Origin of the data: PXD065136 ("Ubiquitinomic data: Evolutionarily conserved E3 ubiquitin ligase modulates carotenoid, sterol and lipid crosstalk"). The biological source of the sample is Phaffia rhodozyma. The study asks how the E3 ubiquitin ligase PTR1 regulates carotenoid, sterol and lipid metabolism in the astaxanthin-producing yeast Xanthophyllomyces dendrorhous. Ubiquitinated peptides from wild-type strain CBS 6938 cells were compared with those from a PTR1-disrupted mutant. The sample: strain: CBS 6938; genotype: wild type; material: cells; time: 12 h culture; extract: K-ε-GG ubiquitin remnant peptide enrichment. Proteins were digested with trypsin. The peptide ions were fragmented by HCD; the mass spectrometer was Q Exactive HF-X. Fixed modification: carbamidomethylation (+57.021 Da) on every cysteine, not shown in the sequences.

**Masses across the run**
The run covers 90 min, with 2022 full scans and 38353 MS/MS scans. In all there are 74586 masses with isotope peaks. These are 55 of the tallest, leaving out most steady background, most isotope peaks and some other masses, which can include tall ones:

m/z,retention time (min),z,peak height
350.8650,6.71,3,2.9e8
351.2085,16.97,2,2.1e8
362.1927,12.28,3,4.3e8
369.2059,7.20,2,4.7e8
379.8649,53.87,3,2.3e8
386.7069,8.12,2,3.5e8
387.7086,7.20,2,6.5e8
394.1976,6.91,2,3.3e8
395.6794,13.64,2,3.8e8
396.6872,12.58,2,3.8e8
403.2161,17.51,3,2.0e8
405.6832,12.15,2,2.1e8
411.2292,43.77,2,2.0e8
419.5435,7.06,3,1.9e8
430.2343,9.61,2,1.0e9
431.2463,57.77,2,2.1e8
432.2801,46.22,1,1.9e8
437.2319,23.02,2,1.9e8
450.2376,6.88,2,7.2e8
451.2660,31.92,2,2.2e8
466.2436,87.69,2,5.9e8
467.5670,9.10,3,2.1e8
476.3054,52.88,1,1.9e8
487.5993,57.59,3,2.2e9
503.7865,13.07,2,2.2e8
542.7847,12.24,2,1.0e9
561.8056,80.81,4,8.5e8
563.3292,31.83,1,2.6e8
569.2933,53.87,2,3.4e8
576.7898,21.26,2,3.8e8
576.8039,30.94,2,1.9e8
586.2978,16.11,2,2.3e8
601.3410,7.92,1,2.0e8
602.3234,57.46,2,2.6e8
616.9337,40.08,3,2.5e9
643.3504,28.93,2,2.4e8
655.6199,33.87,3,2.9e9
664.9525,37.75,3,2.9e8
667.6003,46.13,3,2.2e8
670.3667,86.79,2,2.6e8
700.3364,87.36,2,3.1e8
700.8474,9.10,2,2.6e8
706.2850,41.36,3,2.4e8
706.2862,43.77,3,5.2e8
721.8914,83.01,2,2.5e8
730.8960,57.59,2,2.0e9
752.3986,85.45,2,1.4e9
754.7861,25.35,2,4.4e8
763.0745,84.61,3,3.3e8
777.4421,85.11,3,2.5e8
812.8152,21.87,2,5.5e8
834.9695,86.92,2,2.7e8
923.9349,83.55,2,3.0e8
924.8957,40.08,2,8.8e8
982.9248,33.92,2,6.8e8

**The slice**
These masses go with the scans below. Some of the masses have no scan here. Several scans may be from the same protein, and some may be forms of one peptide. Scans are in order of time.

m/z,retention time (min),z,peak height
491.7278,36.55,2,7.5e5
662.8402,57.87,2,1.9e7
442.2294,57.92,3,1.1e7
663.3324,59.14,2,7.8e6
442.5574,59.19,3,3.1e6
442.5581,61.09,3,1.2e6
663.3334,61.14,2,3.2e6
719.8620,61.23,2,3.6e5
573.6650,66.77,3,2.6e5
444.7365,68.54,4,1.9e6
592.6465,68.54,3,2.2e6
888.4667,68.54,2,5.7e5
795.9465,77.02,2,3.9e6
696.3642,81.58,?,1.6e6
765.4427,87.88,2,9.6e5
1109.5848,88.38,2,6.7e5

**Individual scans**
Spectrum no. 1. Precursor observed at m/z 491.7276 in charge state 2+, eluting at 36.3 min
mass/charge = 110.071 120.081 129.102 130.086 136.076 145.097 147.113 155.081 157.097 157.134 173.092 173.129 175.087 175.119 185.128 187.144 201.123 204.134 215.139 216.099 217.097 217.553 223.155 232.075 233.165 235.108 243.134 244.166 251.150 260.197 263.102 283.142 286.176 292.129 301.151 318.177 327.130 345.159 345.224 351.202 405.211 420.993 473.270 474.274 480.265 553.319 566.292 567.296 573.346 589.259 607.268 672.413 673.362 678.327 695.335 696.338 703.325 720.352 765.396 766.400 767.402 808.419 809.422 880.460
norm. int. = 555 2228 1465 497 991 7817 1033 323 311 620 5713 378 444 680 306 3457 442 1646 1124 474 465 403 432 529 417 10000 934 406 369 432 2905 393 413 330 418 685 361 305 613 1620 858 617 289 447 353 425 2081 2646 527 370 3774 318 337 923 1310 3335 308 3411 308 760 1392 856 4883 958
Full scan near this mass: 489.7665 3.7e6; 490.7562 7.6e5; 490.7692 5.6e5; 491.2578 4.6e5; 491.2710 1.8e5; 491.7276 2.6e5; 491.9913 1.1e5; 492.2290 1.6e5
What each peak is: 147.113 (y1 +K); 204.134 (y2 +G); 318.177 (y3 +N); 405.211 (y4 +S); 607.268 (y6 +DS); 720.352 (y7 +L); 263.102 (b2 +DF); 129.102 (y1-H2O); 130.086 (y1-NH3); 301.151 (y3-NH3); 589.259 (y6-H2O); 703.325 (y7-NH3); 235.108 (a2); 120.081 (immonium F)
Call: DFLDSSNGK
Est. probability: 99%
Source protein: Glutamate dehydrogenase (gdhA, C6EVR5, Phaffia rhodozyma)
Likely co-fragmented peptide: TALESQFGK/2 at m/z 490.76, with 173.092 (b2); 286.176 (b3); 351.202 (y3); 566.292 (y5); 695.335 (y6); 808.419 (y7)

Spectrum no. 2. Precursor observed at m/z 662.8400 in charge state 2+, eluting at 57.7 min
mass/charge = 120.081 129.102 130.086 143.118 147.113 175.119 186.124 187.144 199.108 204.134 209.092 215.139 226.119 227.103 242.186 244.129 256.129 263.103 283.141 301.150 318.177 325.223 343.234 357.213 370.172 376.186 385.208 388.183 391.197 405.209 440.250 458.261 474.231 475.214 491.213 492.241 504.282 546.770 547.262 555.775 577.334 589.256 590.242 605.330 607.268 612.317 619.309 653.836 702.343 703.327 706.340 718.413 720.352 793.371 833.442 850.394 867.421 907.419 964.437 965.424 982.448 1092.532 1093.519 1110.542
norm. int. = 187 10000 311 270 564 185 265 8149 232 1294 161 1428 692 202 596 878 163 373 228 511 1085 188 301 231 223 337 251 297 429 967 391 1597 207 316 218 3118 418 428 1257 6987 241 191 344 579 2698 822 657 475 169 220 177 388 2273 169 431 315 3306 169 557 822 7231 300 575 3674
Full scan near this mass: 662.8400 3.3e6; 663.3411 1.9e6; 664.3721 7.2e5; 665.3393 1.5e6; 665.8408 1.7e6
Against scan 1, the neutral mass is about 342.22 Da heavier. The peaks in common include scan 1's y1, y2, y3, y4, y6 and y7. Shifted by that mass: that scan's b2 to 605.330 (b5 here).
What each peak is: 147.113 (y1 +K); 204.134 (y2 +G); 318.177 (y3 +N); 405.209 (y4 +S); 492.241 (y5 +S); 607.268 (y6 +D); 720.352 (y7 +L); 867.421 (y8 +F); 982.448 (y9 +D); 1110.542 (y10 +K); 555.775 (y10++); 612.317 (y11++ +L); 215.139 (b2 +TL); 343.234 (b3 +K); 458.261 (b4 +D); 605.330 (b5 +F); 718.413 (b6 +L); 833.442 (b7 +D); 129.102 (y1-H2O); 130.086 (y1-NH3); 186.124 (y2-H2O); 301.150 (y3-NH3); 388.183 (y4-NH3); 474.231 (y5-H2O); 475.214 (y5-NH3); 589.256 (y6-H2O); 590.242 (y6-NH3); 702.343 (y7-H2O); 703.327 (y7-NH3); 850.394 (y8-NH3); 964.437 (y9-H2O); 965.424 (y9-NH3); 1092.532 (y10-H2O); 1093.519 (y10-NH3); 546.770 (y10-H2O++); 547.262 (y10-NH3++); 325.223 (b3-H2O); 440.250 (b4-H2O); 187.144 (a2); 577.334 (a5); 653.836 (precursor-H2O++); 242.186 (int LK); 244.129 (int KD); 263.103 (int DF); 357.213 (int LKD); 376.186 (int DFL); 391.197 (int KDF); 491.213 (int DFLD); 504.282 (int LKDF); 120.081 (immonium F)
Call: TLKDFLDSSNGK
Est. probability: 99%
Source protein: Glutamate dehydrogenase (gdhA, C6EVR5, Phaffia rhodozyma)

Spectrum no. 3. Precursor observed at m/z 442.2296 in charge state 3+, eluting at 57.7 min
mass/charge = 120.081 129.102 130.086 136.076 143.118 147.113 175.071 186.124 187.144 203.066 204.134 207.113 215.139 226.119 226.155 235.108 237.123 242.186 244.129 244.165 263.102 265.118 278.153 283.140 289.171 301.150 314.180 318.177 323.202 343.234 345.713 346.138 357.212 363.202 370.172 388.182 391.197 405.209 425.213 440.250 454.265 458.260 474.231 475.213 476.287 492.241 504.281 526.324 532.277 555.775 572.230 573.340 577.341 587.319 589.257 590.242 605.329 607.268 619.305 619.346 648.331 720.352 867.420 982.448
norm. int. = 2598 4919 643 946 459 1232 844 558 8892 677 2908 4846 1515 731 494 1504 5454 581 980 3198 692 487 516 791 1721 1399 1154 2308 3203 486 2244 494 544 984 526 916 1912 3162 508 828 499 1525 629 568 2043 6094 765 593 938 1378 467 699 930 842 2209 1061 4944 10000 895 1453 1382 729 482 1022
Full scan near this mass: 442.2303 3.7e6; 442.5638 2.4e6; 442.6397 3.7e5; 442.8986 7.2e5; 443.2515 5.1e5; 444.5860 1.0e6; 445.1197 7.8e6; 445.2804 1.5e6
The same neutral mass as scan 2, at another charge and at about the same time. Shared peaks include that scan's y3, y4, y5, y6, y7, y8, y9 and y10++.
What each peak is: 147.113 (y1 +K); 204.134 (y2 +G); 318.177 (y3 +N); 405.209 (y4 +S); 492.241 (y5 +S); 607.268 (y6 +D); 720.352 (y7 +L); 867.420 (y8 +F); 982.448 (y9 +D); 555.775 (y10++ +K); 215.139 (b2 +TL); 343.234 (b3 +K); 458.260 (b4 +D); 605.329 (b5 +F); 129.102 (y1-H2O); 130.086 (y1-NH3); 186.124 (y2-H2O); 301.150 (y3-NH3); 388.182 (y4-NH3); 474.231 (y5-H2O); 475.213 (y5-NH3); 589.257 (y6-H2O); 590.242 (y6-NH3); 425.213 (y8-H2O++); 440.250 (b4-H2O); 587.319 (b5-H2O); 187.144 (a2); 175.071 (int SS); 203.066 (int DS); 235.108 (int DF-CO); 242.186 (int LK); 244.129 (int KD); 263.102 (int DF); 346.138 (int SSNG); 357.212 (int LKD); 391.197 (int KDF); 504.281 (int LKDF); 120.081 (immonium F)
Call: TLKDFLDSSNGK
Est. probability: 99%
Source protein: Glutamate dehydrogenase (gdhA, C6EVR5, Phaffia rhodozyma)

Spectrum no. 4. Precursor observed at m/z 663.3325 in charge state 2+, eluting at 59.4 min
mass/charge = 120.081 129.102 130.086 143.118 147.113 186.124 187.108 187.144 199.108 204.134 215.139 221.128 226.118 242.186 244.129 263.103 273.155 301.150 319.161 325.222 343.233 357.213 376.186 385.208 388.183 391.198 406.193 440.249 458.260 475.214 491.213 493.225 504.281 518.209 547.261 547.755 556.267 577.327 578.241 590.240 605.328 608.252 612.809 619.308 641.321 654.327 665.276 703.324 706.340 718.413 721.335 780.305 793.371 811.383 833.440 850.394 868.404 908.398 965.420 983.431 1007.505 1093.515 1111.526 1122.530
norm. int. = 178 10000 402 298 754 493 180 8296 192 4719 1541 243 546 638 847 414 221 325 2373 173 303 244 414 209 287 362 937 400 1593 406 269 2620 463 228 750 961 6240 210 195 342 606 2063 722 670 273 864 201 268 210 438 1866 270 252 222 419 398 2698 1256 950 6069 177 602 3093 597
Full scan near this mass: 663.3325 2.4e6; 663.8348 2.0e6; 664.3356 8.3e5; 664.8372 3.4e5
Compared with scan 3, the neutral mass is about 0.98 Da heavier. The peaks in common include scan 3's b2, b3, b4, b5, y1 and y2. Moved by the same mass: that scan's y3 to 319.161, y4 to 406.193, y5 to 493.225, y6 to 608.252, y7 to 721.335.
What each peak is: 147.113 (y1 +K); 204.134 (y2 +G); 319.161 (y3 +N[+0.9840]); 406.193 (y4 +S); 493.225 (y5 +S); 608.252 (y6 +D); 721.335 (y7 +L); 868.404 (y8 +F); 983.431 (y9 +D); 1111.526 (y10 +K); 556.267 (y10++); 612.809 (y11++ +L); 215.139 (b2 +TL); 343.233 (b3 +K); 458.260 (b4 +D); 605.328 (b5 +F); 718.413 (b6 +L); 833.440 (b7 +D); 1007.505 (b9 +SS); 1122.530 (b10 +N[+0.9840]); 129.102 (y1-H2O); 130.086 (y1-NH3); 186.124 (y2-H2O); 187.108 (y2-NH3); 301.150 (y3-H2O); 388.183 (y4-H2O); 475.214 (y5-H2O); 590.240 (y6-H2O); 703.324 (y7-H2O); 850.394 (y8-H2O); 965.420 (y9-H2O); 1093.515 (y10-H2O); 547.261 (y10-H2O++); 547.755 (y10-NH3++); 325.222 (b3-H2O); 440.249 (b4-H2O); 187.144 (a2); 654.327 (precursor-H2O++); 242.186 (int LK); 244.129 (int KD); 263.103 (int DF); 357.213 (int LKD); 376.186 (int DFL); 391.198 (int KDF); 491.213 (int DFLD); 504.281 (int LKDF); 120.081 (immonium F)
Call: TLKDFLDSSN[+0.9840]GK
Est. probability: 99%
Source protein: Glutamate dehydrogenase (gdhA, C6EVR5, Phaffia rhodozyma)

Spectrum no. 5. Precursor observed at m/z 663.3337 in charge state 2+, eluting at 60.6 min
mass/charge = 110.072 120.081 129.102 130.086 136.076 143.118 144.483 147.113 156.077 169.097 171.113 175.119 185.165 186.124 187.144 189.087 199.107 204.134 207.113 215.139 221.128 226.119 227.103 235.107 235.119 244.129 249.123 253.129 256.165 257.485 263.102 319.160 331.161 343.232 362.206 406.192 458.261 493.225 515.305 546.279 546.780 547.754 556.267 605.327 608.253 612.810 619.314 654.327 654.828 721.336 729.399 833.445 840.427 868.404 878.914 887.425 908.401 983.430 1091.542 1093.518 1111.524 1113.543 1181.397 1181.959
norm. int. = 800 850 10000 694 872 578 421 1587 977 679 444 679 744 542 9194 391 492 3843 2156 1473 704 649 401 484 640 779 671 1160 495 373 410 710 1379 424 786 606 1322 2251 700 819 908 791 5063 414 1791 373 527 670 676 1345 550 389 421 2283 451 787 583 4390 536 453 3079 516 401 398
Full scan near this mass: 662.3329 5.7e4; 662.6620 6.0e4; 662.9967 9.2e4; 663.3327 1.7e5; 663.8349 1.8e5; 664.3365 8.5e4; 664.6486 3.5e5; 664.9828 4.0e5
The same precursor as scan 4. Recurring here: scan 4's y5, y6, y7, y8, y9, y10, y10++ and y11++.
What each peak is: 147.113 (y1 +K); 204.134 (y2 +G); 319.160 (y3 +N[+0.9840]); 406.192 (y4 +S); 493.225 (y5 +S); 608.253 (y6 +D); 721.336 (y7 +L); 868.404 (y8 +F); 983.430 (y9 +D); 1111.524 (y10 +K); 556.267 (y10++); 612.810 (y11++ +L); 215.139 (b2 +TL); 343.232 (b3 +K); 458.261 (b4 +D); 605.327 (b5 +F); 833.445 (b7 +LD); 129.102 (y1-H2O); 130.086 (y1-NH3); 186.124 (y2-H2O); 1093.518 (y10-H2O); 547.754 (y10-NH3++); 187.144 (a2); 654.327 (precursor-H2O++); 235.107 (int DF-CO); 244.129 (int KD); 263.102 (int DF); 120.081 (immonium F); 654.828 (precursor-H2O++ isotope)
Call: TLKDFLDSSN[+0.9840]GK
Est. probability: 99%
Source protein: Glutamate dehydrogenase (gdhA, C6EVR5, Phaffia rhodozyma)

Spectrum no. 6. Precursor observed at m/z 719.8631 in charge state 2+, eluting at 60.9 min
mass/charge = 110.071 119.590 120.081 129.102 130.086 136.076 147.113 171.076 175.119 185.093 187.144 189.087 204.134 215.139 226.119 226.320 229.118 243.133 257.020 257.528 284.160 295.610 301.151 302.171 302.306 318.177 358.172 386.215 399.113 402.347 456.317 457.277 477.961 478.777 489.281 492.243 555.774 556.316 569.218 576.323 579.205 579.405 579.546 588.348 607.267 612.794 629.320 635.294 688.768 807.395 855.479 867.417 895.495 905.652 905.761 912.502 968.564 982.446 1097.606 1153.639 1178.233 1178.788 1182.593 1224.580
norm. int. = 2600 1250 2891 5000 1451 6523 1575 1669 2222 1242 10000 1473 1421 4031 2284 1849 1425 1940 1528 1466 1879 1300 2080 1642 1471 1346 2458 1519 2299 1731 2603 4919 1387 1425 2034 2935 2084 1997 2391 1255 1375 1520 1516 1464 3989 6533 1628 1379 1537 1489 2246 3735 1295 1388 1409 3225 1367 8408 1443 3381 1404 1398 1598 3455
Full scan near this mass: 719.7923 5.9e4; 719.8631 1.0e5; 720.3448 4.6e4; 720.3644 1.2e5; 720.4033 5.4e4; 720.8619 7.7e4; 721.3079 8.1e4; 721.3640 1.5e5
Against scan 3, this peptide measures about 114.04 Da heavier. The peaks in common include scan 3's b2, y1, y2, y3, y5, y6, y8 and y9. Shifted by that mass, divided by the ion's charge: that scan's b3 to 457.277, y10++ to 612.794.
What each peak is: 147.113 (y1 +K); 204.134 (y2 +G); 318.177 (y3 +N); 492.243 (y5 +SS); 607.267 (y6 +D); 867.417 (y8 +FL); 982.446 (y9 +D); 1224.580 (y10 +K[+114.0429]); 612.794 (y10++); 215.139 (b2 +TL); 457.277 (b3 +K[+114.0429]); 129.102 (y1-H2O); 130.086 (y1-NH3); 301.151 (y3-NH3); 187.144 (a2); 120.081 (immonium F)
Call: TLK[+114.0429]DFLDSSNGK
Est. probability: 99%
Source protein: Glutamate dehydrogenase (gdhA, C6EVR5, Phaffia rhodozyma)

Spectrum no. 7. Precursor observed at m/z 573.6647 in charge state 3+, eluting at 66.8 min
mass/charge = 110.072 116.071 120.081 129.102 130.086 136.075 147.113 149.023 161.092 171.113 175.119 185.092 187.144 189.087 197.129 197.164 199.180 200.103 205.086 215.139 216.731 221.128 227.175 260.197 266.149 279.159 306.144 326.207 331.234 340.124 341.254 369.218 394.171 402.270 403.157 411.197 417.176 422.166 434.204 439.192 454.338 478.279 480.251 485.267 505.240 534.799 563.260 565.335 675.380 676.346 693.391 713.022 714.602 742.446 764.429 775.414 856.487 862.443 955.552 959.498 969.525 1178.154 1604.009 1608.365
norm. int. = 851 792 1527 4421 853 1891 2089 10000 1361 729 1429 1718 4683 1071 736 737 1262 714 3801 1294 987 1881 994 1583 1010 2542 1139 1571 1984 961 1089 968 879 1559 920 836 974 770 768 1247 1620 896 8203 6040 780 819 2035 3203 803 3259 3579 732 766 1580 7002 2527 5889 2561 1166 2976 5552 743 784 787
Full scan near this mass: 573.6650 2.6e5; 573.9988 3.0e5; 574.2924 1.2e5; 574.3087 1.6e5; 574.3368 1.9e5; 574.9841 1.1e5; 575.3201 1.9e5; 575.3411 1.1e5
What each peak is: 147.113 (y1 +K); 260.197 (y2 +L); 331.234 (y3 +A); 402.270 (y4 +A); 565.335 (y5 +Y); 693.391 (y6 +Q); 764.429 (y7 +A); 341.254 (b3 +KVL); 454.338 (b4 +I); 742.446 (b8); 856.487 (b9 +N); 955.552 (b10 +V); 478.279 (b10++); 129.102 (y1-H2O); 130.086 (y1-NH3); 306.144 (int YAA); 434.204 (int AQYA); 136.075 (immonium Y)
Call: KVLISGSGNVAQYAALK
Est. probability: 99%
Source protein: Glutamate dehydrogenase (gdhA, C6EVR5, Phaffia rhodozyma)

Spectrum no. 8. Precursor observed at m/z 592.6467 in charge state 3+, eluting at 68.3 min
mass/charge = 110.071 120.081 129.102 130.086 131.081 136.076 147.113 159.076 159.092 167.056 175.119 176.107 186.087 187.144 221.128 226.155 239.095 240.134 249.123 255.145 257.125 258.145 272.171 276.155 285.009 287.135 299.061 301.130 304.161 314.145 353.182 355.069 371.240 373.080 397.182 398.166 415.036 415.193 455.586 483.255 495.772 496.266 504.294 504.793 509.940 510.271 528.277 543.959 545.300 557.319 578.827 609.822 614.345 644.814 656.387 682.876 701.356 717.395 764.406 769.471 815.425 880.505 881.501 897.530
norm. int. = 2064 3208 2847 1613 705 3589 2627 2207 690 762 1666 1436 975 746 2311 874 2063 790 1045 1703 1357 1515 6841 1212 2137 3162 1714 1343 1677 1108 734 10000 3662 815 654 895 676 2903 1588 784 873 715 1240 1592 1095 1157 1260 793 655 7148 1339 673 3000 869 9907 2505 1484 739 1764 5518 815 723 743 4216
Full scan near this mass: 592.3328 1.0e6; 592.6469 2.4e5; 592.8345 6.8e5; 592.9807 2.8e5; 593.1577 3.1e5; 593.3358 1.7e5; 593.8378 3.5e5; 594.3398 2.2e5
What each peak is: 147.113 (y1 +K); 276.155 (y2 +E); 578.827 (y10++); 614.345 (y11++ +A); 682.876 (y12++ +H); 455.586 (y12+++); 764.406 (y13++ +Y); 509.940 (y13+++); 249.123 (b2 +FT); 644.814 (b11++); 701.356 (b12++ +L); 129.102 (y1-H2O); 130.086 (y1-NH3); 258.145 (y2-H2O); 221.128 (a2); 110.071 (immonium H); 120.081 (immonium F); 136.076 (immonium Y); 159.092 (immonium W); 510.271 (y13+++ isotope)
Call: FTYHAGARPWTLVEK
Est. probability: 99%
Source protein: Glutamate dehydrogenase (gdhA, C6EVR5, Phaffia rhodozyma)
Likely co-fragmented peptide: TGQQIVWVPR/2 at m/z 592.33, with 159.076 (b2); 175.119 (y1); 272.171 (y2); 287.135 (b3); 371.240 (y3); 415.193 (b4); 528.277 (b5); 557.319 (y4); 656.387 (y5); 769.471 (y6); 897.530 (y7)

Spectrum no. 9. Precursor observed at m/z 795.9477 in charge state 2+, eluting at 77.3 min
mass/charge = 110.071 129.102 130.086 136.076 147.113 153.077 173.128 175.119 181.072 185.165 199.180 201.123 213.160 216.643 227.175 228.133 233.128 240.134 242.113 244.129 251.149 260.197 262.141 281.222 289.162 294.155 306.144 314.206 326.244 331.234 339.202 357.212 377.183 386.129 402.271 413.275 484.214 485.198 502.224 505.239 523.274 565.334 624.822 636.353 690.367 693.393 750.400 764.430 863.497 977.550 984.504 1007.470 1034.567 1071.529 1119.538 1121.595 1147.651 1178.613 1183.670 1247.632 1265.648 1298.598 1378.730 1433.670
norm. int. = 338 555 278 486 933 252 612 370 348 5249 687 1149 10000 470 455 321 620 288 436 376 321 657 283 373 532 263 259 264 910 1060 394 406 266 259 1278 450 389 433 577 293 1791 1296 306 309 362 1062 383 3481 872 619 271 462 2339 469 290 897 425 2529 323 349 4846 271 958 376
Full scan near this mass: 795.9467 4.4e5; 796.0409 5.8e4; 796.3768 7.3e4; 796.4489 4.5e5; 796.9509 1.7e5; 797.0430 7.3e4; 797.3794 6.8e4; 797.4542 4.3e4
Relative to scan 7, this peptide measures about 128.09 Da lighter. Shared peaks include that scan's y1, y2, y3, y4, y5, y6 and y7. Shifted by that mass: scan 7's b3 to 213.160 (b2 here), b4 to 326.244 (b3 here).
What each peak is: 147.113 (y1 +K); 260.197 (y2 +L); 331.234 (y3 +A); 402.271 (y4 +A); 565.334 (y5 +Y); 693.393 (y6 +Q); 764.430 (y7 +A); 863.497 (y8 +V); 977.550 (y9 +N); 1034.567 (y10 +G); 1121.595 (y11 +S); 1178.613 (y12 +G); 1265.648 (y13 +S); 1378.730 (y14 +I); 213.160 (b2 +VL); 326.244 (b3 +I); 413.275 (b4 +S); 129.102 (y1-H2O); 130.086 (y1-NH3); 314.206 (y3-NH3); 1247.632 (y13-H2O); 185.165 (a2); 173.128 (int IS-CO); 199.180 (int LI-CO); 201.123 (int IS); 227.175 (int LI); 306.144 (int YAA); 136.076 (immonium Y)
Call: VLISGSGNVAQYAALK
Est. probability: 99%
Source protein: Glutamate dehydrogenase (gdhA, C6EVR5, Phaffia rhodozyma)

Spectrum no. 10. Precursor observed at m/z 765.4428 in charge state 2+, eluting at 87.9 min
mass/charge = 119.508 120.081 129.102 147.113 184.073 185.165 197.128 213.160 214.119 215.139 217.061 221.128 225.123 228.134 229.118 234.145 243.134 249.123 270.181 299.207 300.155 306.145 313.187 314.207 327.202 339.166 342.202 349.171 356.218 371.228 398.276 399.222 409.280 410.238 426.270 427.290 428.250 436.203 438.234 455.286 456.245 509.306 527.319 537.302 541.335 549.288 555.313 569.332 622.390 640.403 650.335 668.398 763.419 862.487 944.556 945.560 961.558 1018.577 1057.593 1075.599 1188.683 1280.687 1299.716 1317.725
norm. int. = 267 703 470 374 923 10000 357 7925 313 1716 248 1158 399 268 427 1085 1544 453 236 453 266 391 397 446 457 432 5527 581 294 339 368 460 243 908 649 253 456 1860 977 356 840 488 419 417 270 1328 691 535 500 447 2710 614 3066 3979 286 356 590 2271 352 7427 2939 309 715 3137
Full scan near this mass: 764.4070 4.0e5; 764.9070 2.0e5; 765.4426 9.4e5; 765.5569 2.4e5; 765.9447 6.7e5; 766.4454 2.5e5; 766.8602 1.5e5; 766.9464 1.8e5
What each peak is: 147.113 (y1 +K); 234.145 (y2 +S); 349.171 (y3 +D); 436.203 (y4 +S); 549.288 (y5 +L); 650.335 (y6 +T); 763.419 (y7 +L); 862.487 (y8 +V); 961.558 (y9 +V); 1018.577 (y10 +G); 1075.599 (y11 +G); 1188.683 (y12 +L); 1317.725 (y13 +E); 213.160 (b2 +VI); 342.202 (b3 +E); 455.286 (b4 +L); 569.332 (b6 +GG); 668.398 (b7 +V); 129.102 (y1-H2O); 1057.593 (y11-H2O); 1299.716 (y13-H2O); 185.165 (a2); 314.207 (a3); 427.290 (a4); 541.335 (a6); 640.403 (a7); 197.128 (int LT-H2O); 214.119 (int GGV); 215.139 (int LT); 225.123 (int IE-H2O); 228.134 (int LGG); 243.134 (int IE); 300.155 (int ELG); 313.187 (int GGVV); 327.202 (int LGGV); 356.218 (int IEL)
Call: VIELGGVVLTLSDSK
Est. probability: 99%
Source protein: Glutamate dehydrogenase (gdhA, C6EVR5, Phaffia rhodozyma)

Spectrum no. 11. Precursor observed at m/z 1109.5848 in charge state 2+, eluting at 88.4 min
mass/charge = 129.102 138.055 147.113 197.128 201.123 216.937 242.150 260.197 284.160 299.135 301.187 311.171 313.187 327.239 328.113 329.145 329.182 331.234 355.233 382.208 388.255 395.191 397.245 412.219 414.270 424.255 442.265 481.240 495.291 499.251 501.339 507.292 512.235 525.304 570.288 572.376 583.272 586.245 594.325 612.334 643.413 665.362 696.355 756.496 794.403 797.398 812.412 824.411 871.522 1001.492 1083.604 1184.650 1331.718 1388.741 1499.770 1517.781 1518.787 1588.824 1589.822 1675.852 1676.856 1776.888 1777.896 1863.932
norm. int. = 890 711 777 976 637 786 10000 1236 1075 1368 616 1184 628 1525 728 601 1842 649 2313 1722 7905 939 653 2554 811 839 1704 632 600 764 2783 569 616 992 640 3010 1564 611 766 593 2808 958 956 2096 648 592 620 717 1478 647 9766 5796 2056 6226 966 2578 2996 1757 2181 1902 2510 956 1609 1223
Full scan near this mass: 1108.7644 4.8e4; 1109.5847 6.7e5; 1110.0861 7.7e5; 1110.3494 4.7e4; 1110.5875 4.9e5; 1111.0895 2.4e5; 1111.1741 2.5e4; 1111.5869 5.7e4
What each peak is: 147.113 (y1 +K); 260.197 (y2 +L); 331.234 (y3 +A); 388.255 (y4 +G); 501.339 (y5 +I); 572.376 (y6 +A); 643.413 (y7 +A); 756.496 (y8 +I); 871.522 (y9 +D); 1083.604 (y11 +PD); 1184.650 (y12 +T); 1331.718 (y13 +F); 1388.741 (y14 +G); 1517.781 (y15 +E); 1588.824 (y16 +A); 1675.852 (y17 +S); 1776.888 (y18 +T); 1863.932 (y19 +S); 242.150 (b3 +GAL); 355.233 (b4 +L); 442.265 (b5 +S); 129.102 (y1-H2O); 1499.770 (y15-H2O); 424.255 (b5-H2O); 525.304 (b6-H2O); 612.334 (b7-H2O); 812.412 (b9-H2O); 327.239 (a4); 414.270 (a5); 201.123 (int LS); 313.187 (int AAIG); 328.113 (int PDD); 512.235 (int PDDIA); 583.272 (int PDDIAA); 1518.787 (y15 isotope); 1589.822 (y16 isotope); 1676.856 (y17 isotope); 1777.896 (y18 isotope)
Call: GALLSTSAEGFTPDDIAAIGALK
Est. probability: 99%
Source protein: Glutamate dehydrogenase (gdhA, C6EVR5, Phaffia rhodozyma)

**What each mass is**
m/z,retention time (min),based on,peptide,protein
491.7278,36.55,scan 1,DFLDSSNGK,gdhA
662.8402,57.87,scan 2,TLKDFLDSSNGK,gdhA
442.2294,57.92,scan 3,TLKDFLDSSNGK,gdhA
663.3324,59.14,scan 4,TLKDFLDSSN[+0.9840]GK,gdhA
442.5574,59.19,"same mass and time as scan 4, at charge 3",TLKDFLDSSN[+0.9840]GK,gdhA
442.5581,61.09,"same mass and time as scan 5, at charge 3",TLKDFLDSSN[+0.9840]GK,gdhA
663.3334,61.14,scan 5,TLKDFLDSSN[+0.9840]GK,gdhA
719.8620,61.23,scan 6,TLK[+114.0429]DFLDSSNGK,gdhA
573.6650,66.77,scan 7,KVLISGSGNVAQYAALK,gdhA
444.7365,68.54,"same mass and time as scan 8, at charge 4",FTYHAGARPWTLVEK,gdhA
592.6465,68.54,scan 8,FTYHAGARPWTLVEK,gdhA
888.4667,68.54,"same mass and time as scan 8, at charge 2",FTYHAGARPWTLVEK,gdhA
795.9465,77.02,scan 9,VLISGSGNVAQYAALK,gdhA
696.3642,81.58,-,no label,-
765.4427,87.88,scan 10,VIELGGVVLTLSDSK,gdhA
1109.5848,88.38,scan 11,GALLSTSAEGFTPDDIAAIGALK,gdhA

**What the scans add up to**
- Scans 1, 2, 3, 4, 5, 6, 7, 8, 9, 10 and 11: 7 peptides of Glutamate dehydrogenase (gdhA, C6EVR5, Phaffia rhodozyma). These scans cover residues 221-275 and 280-306 of its 455 residues.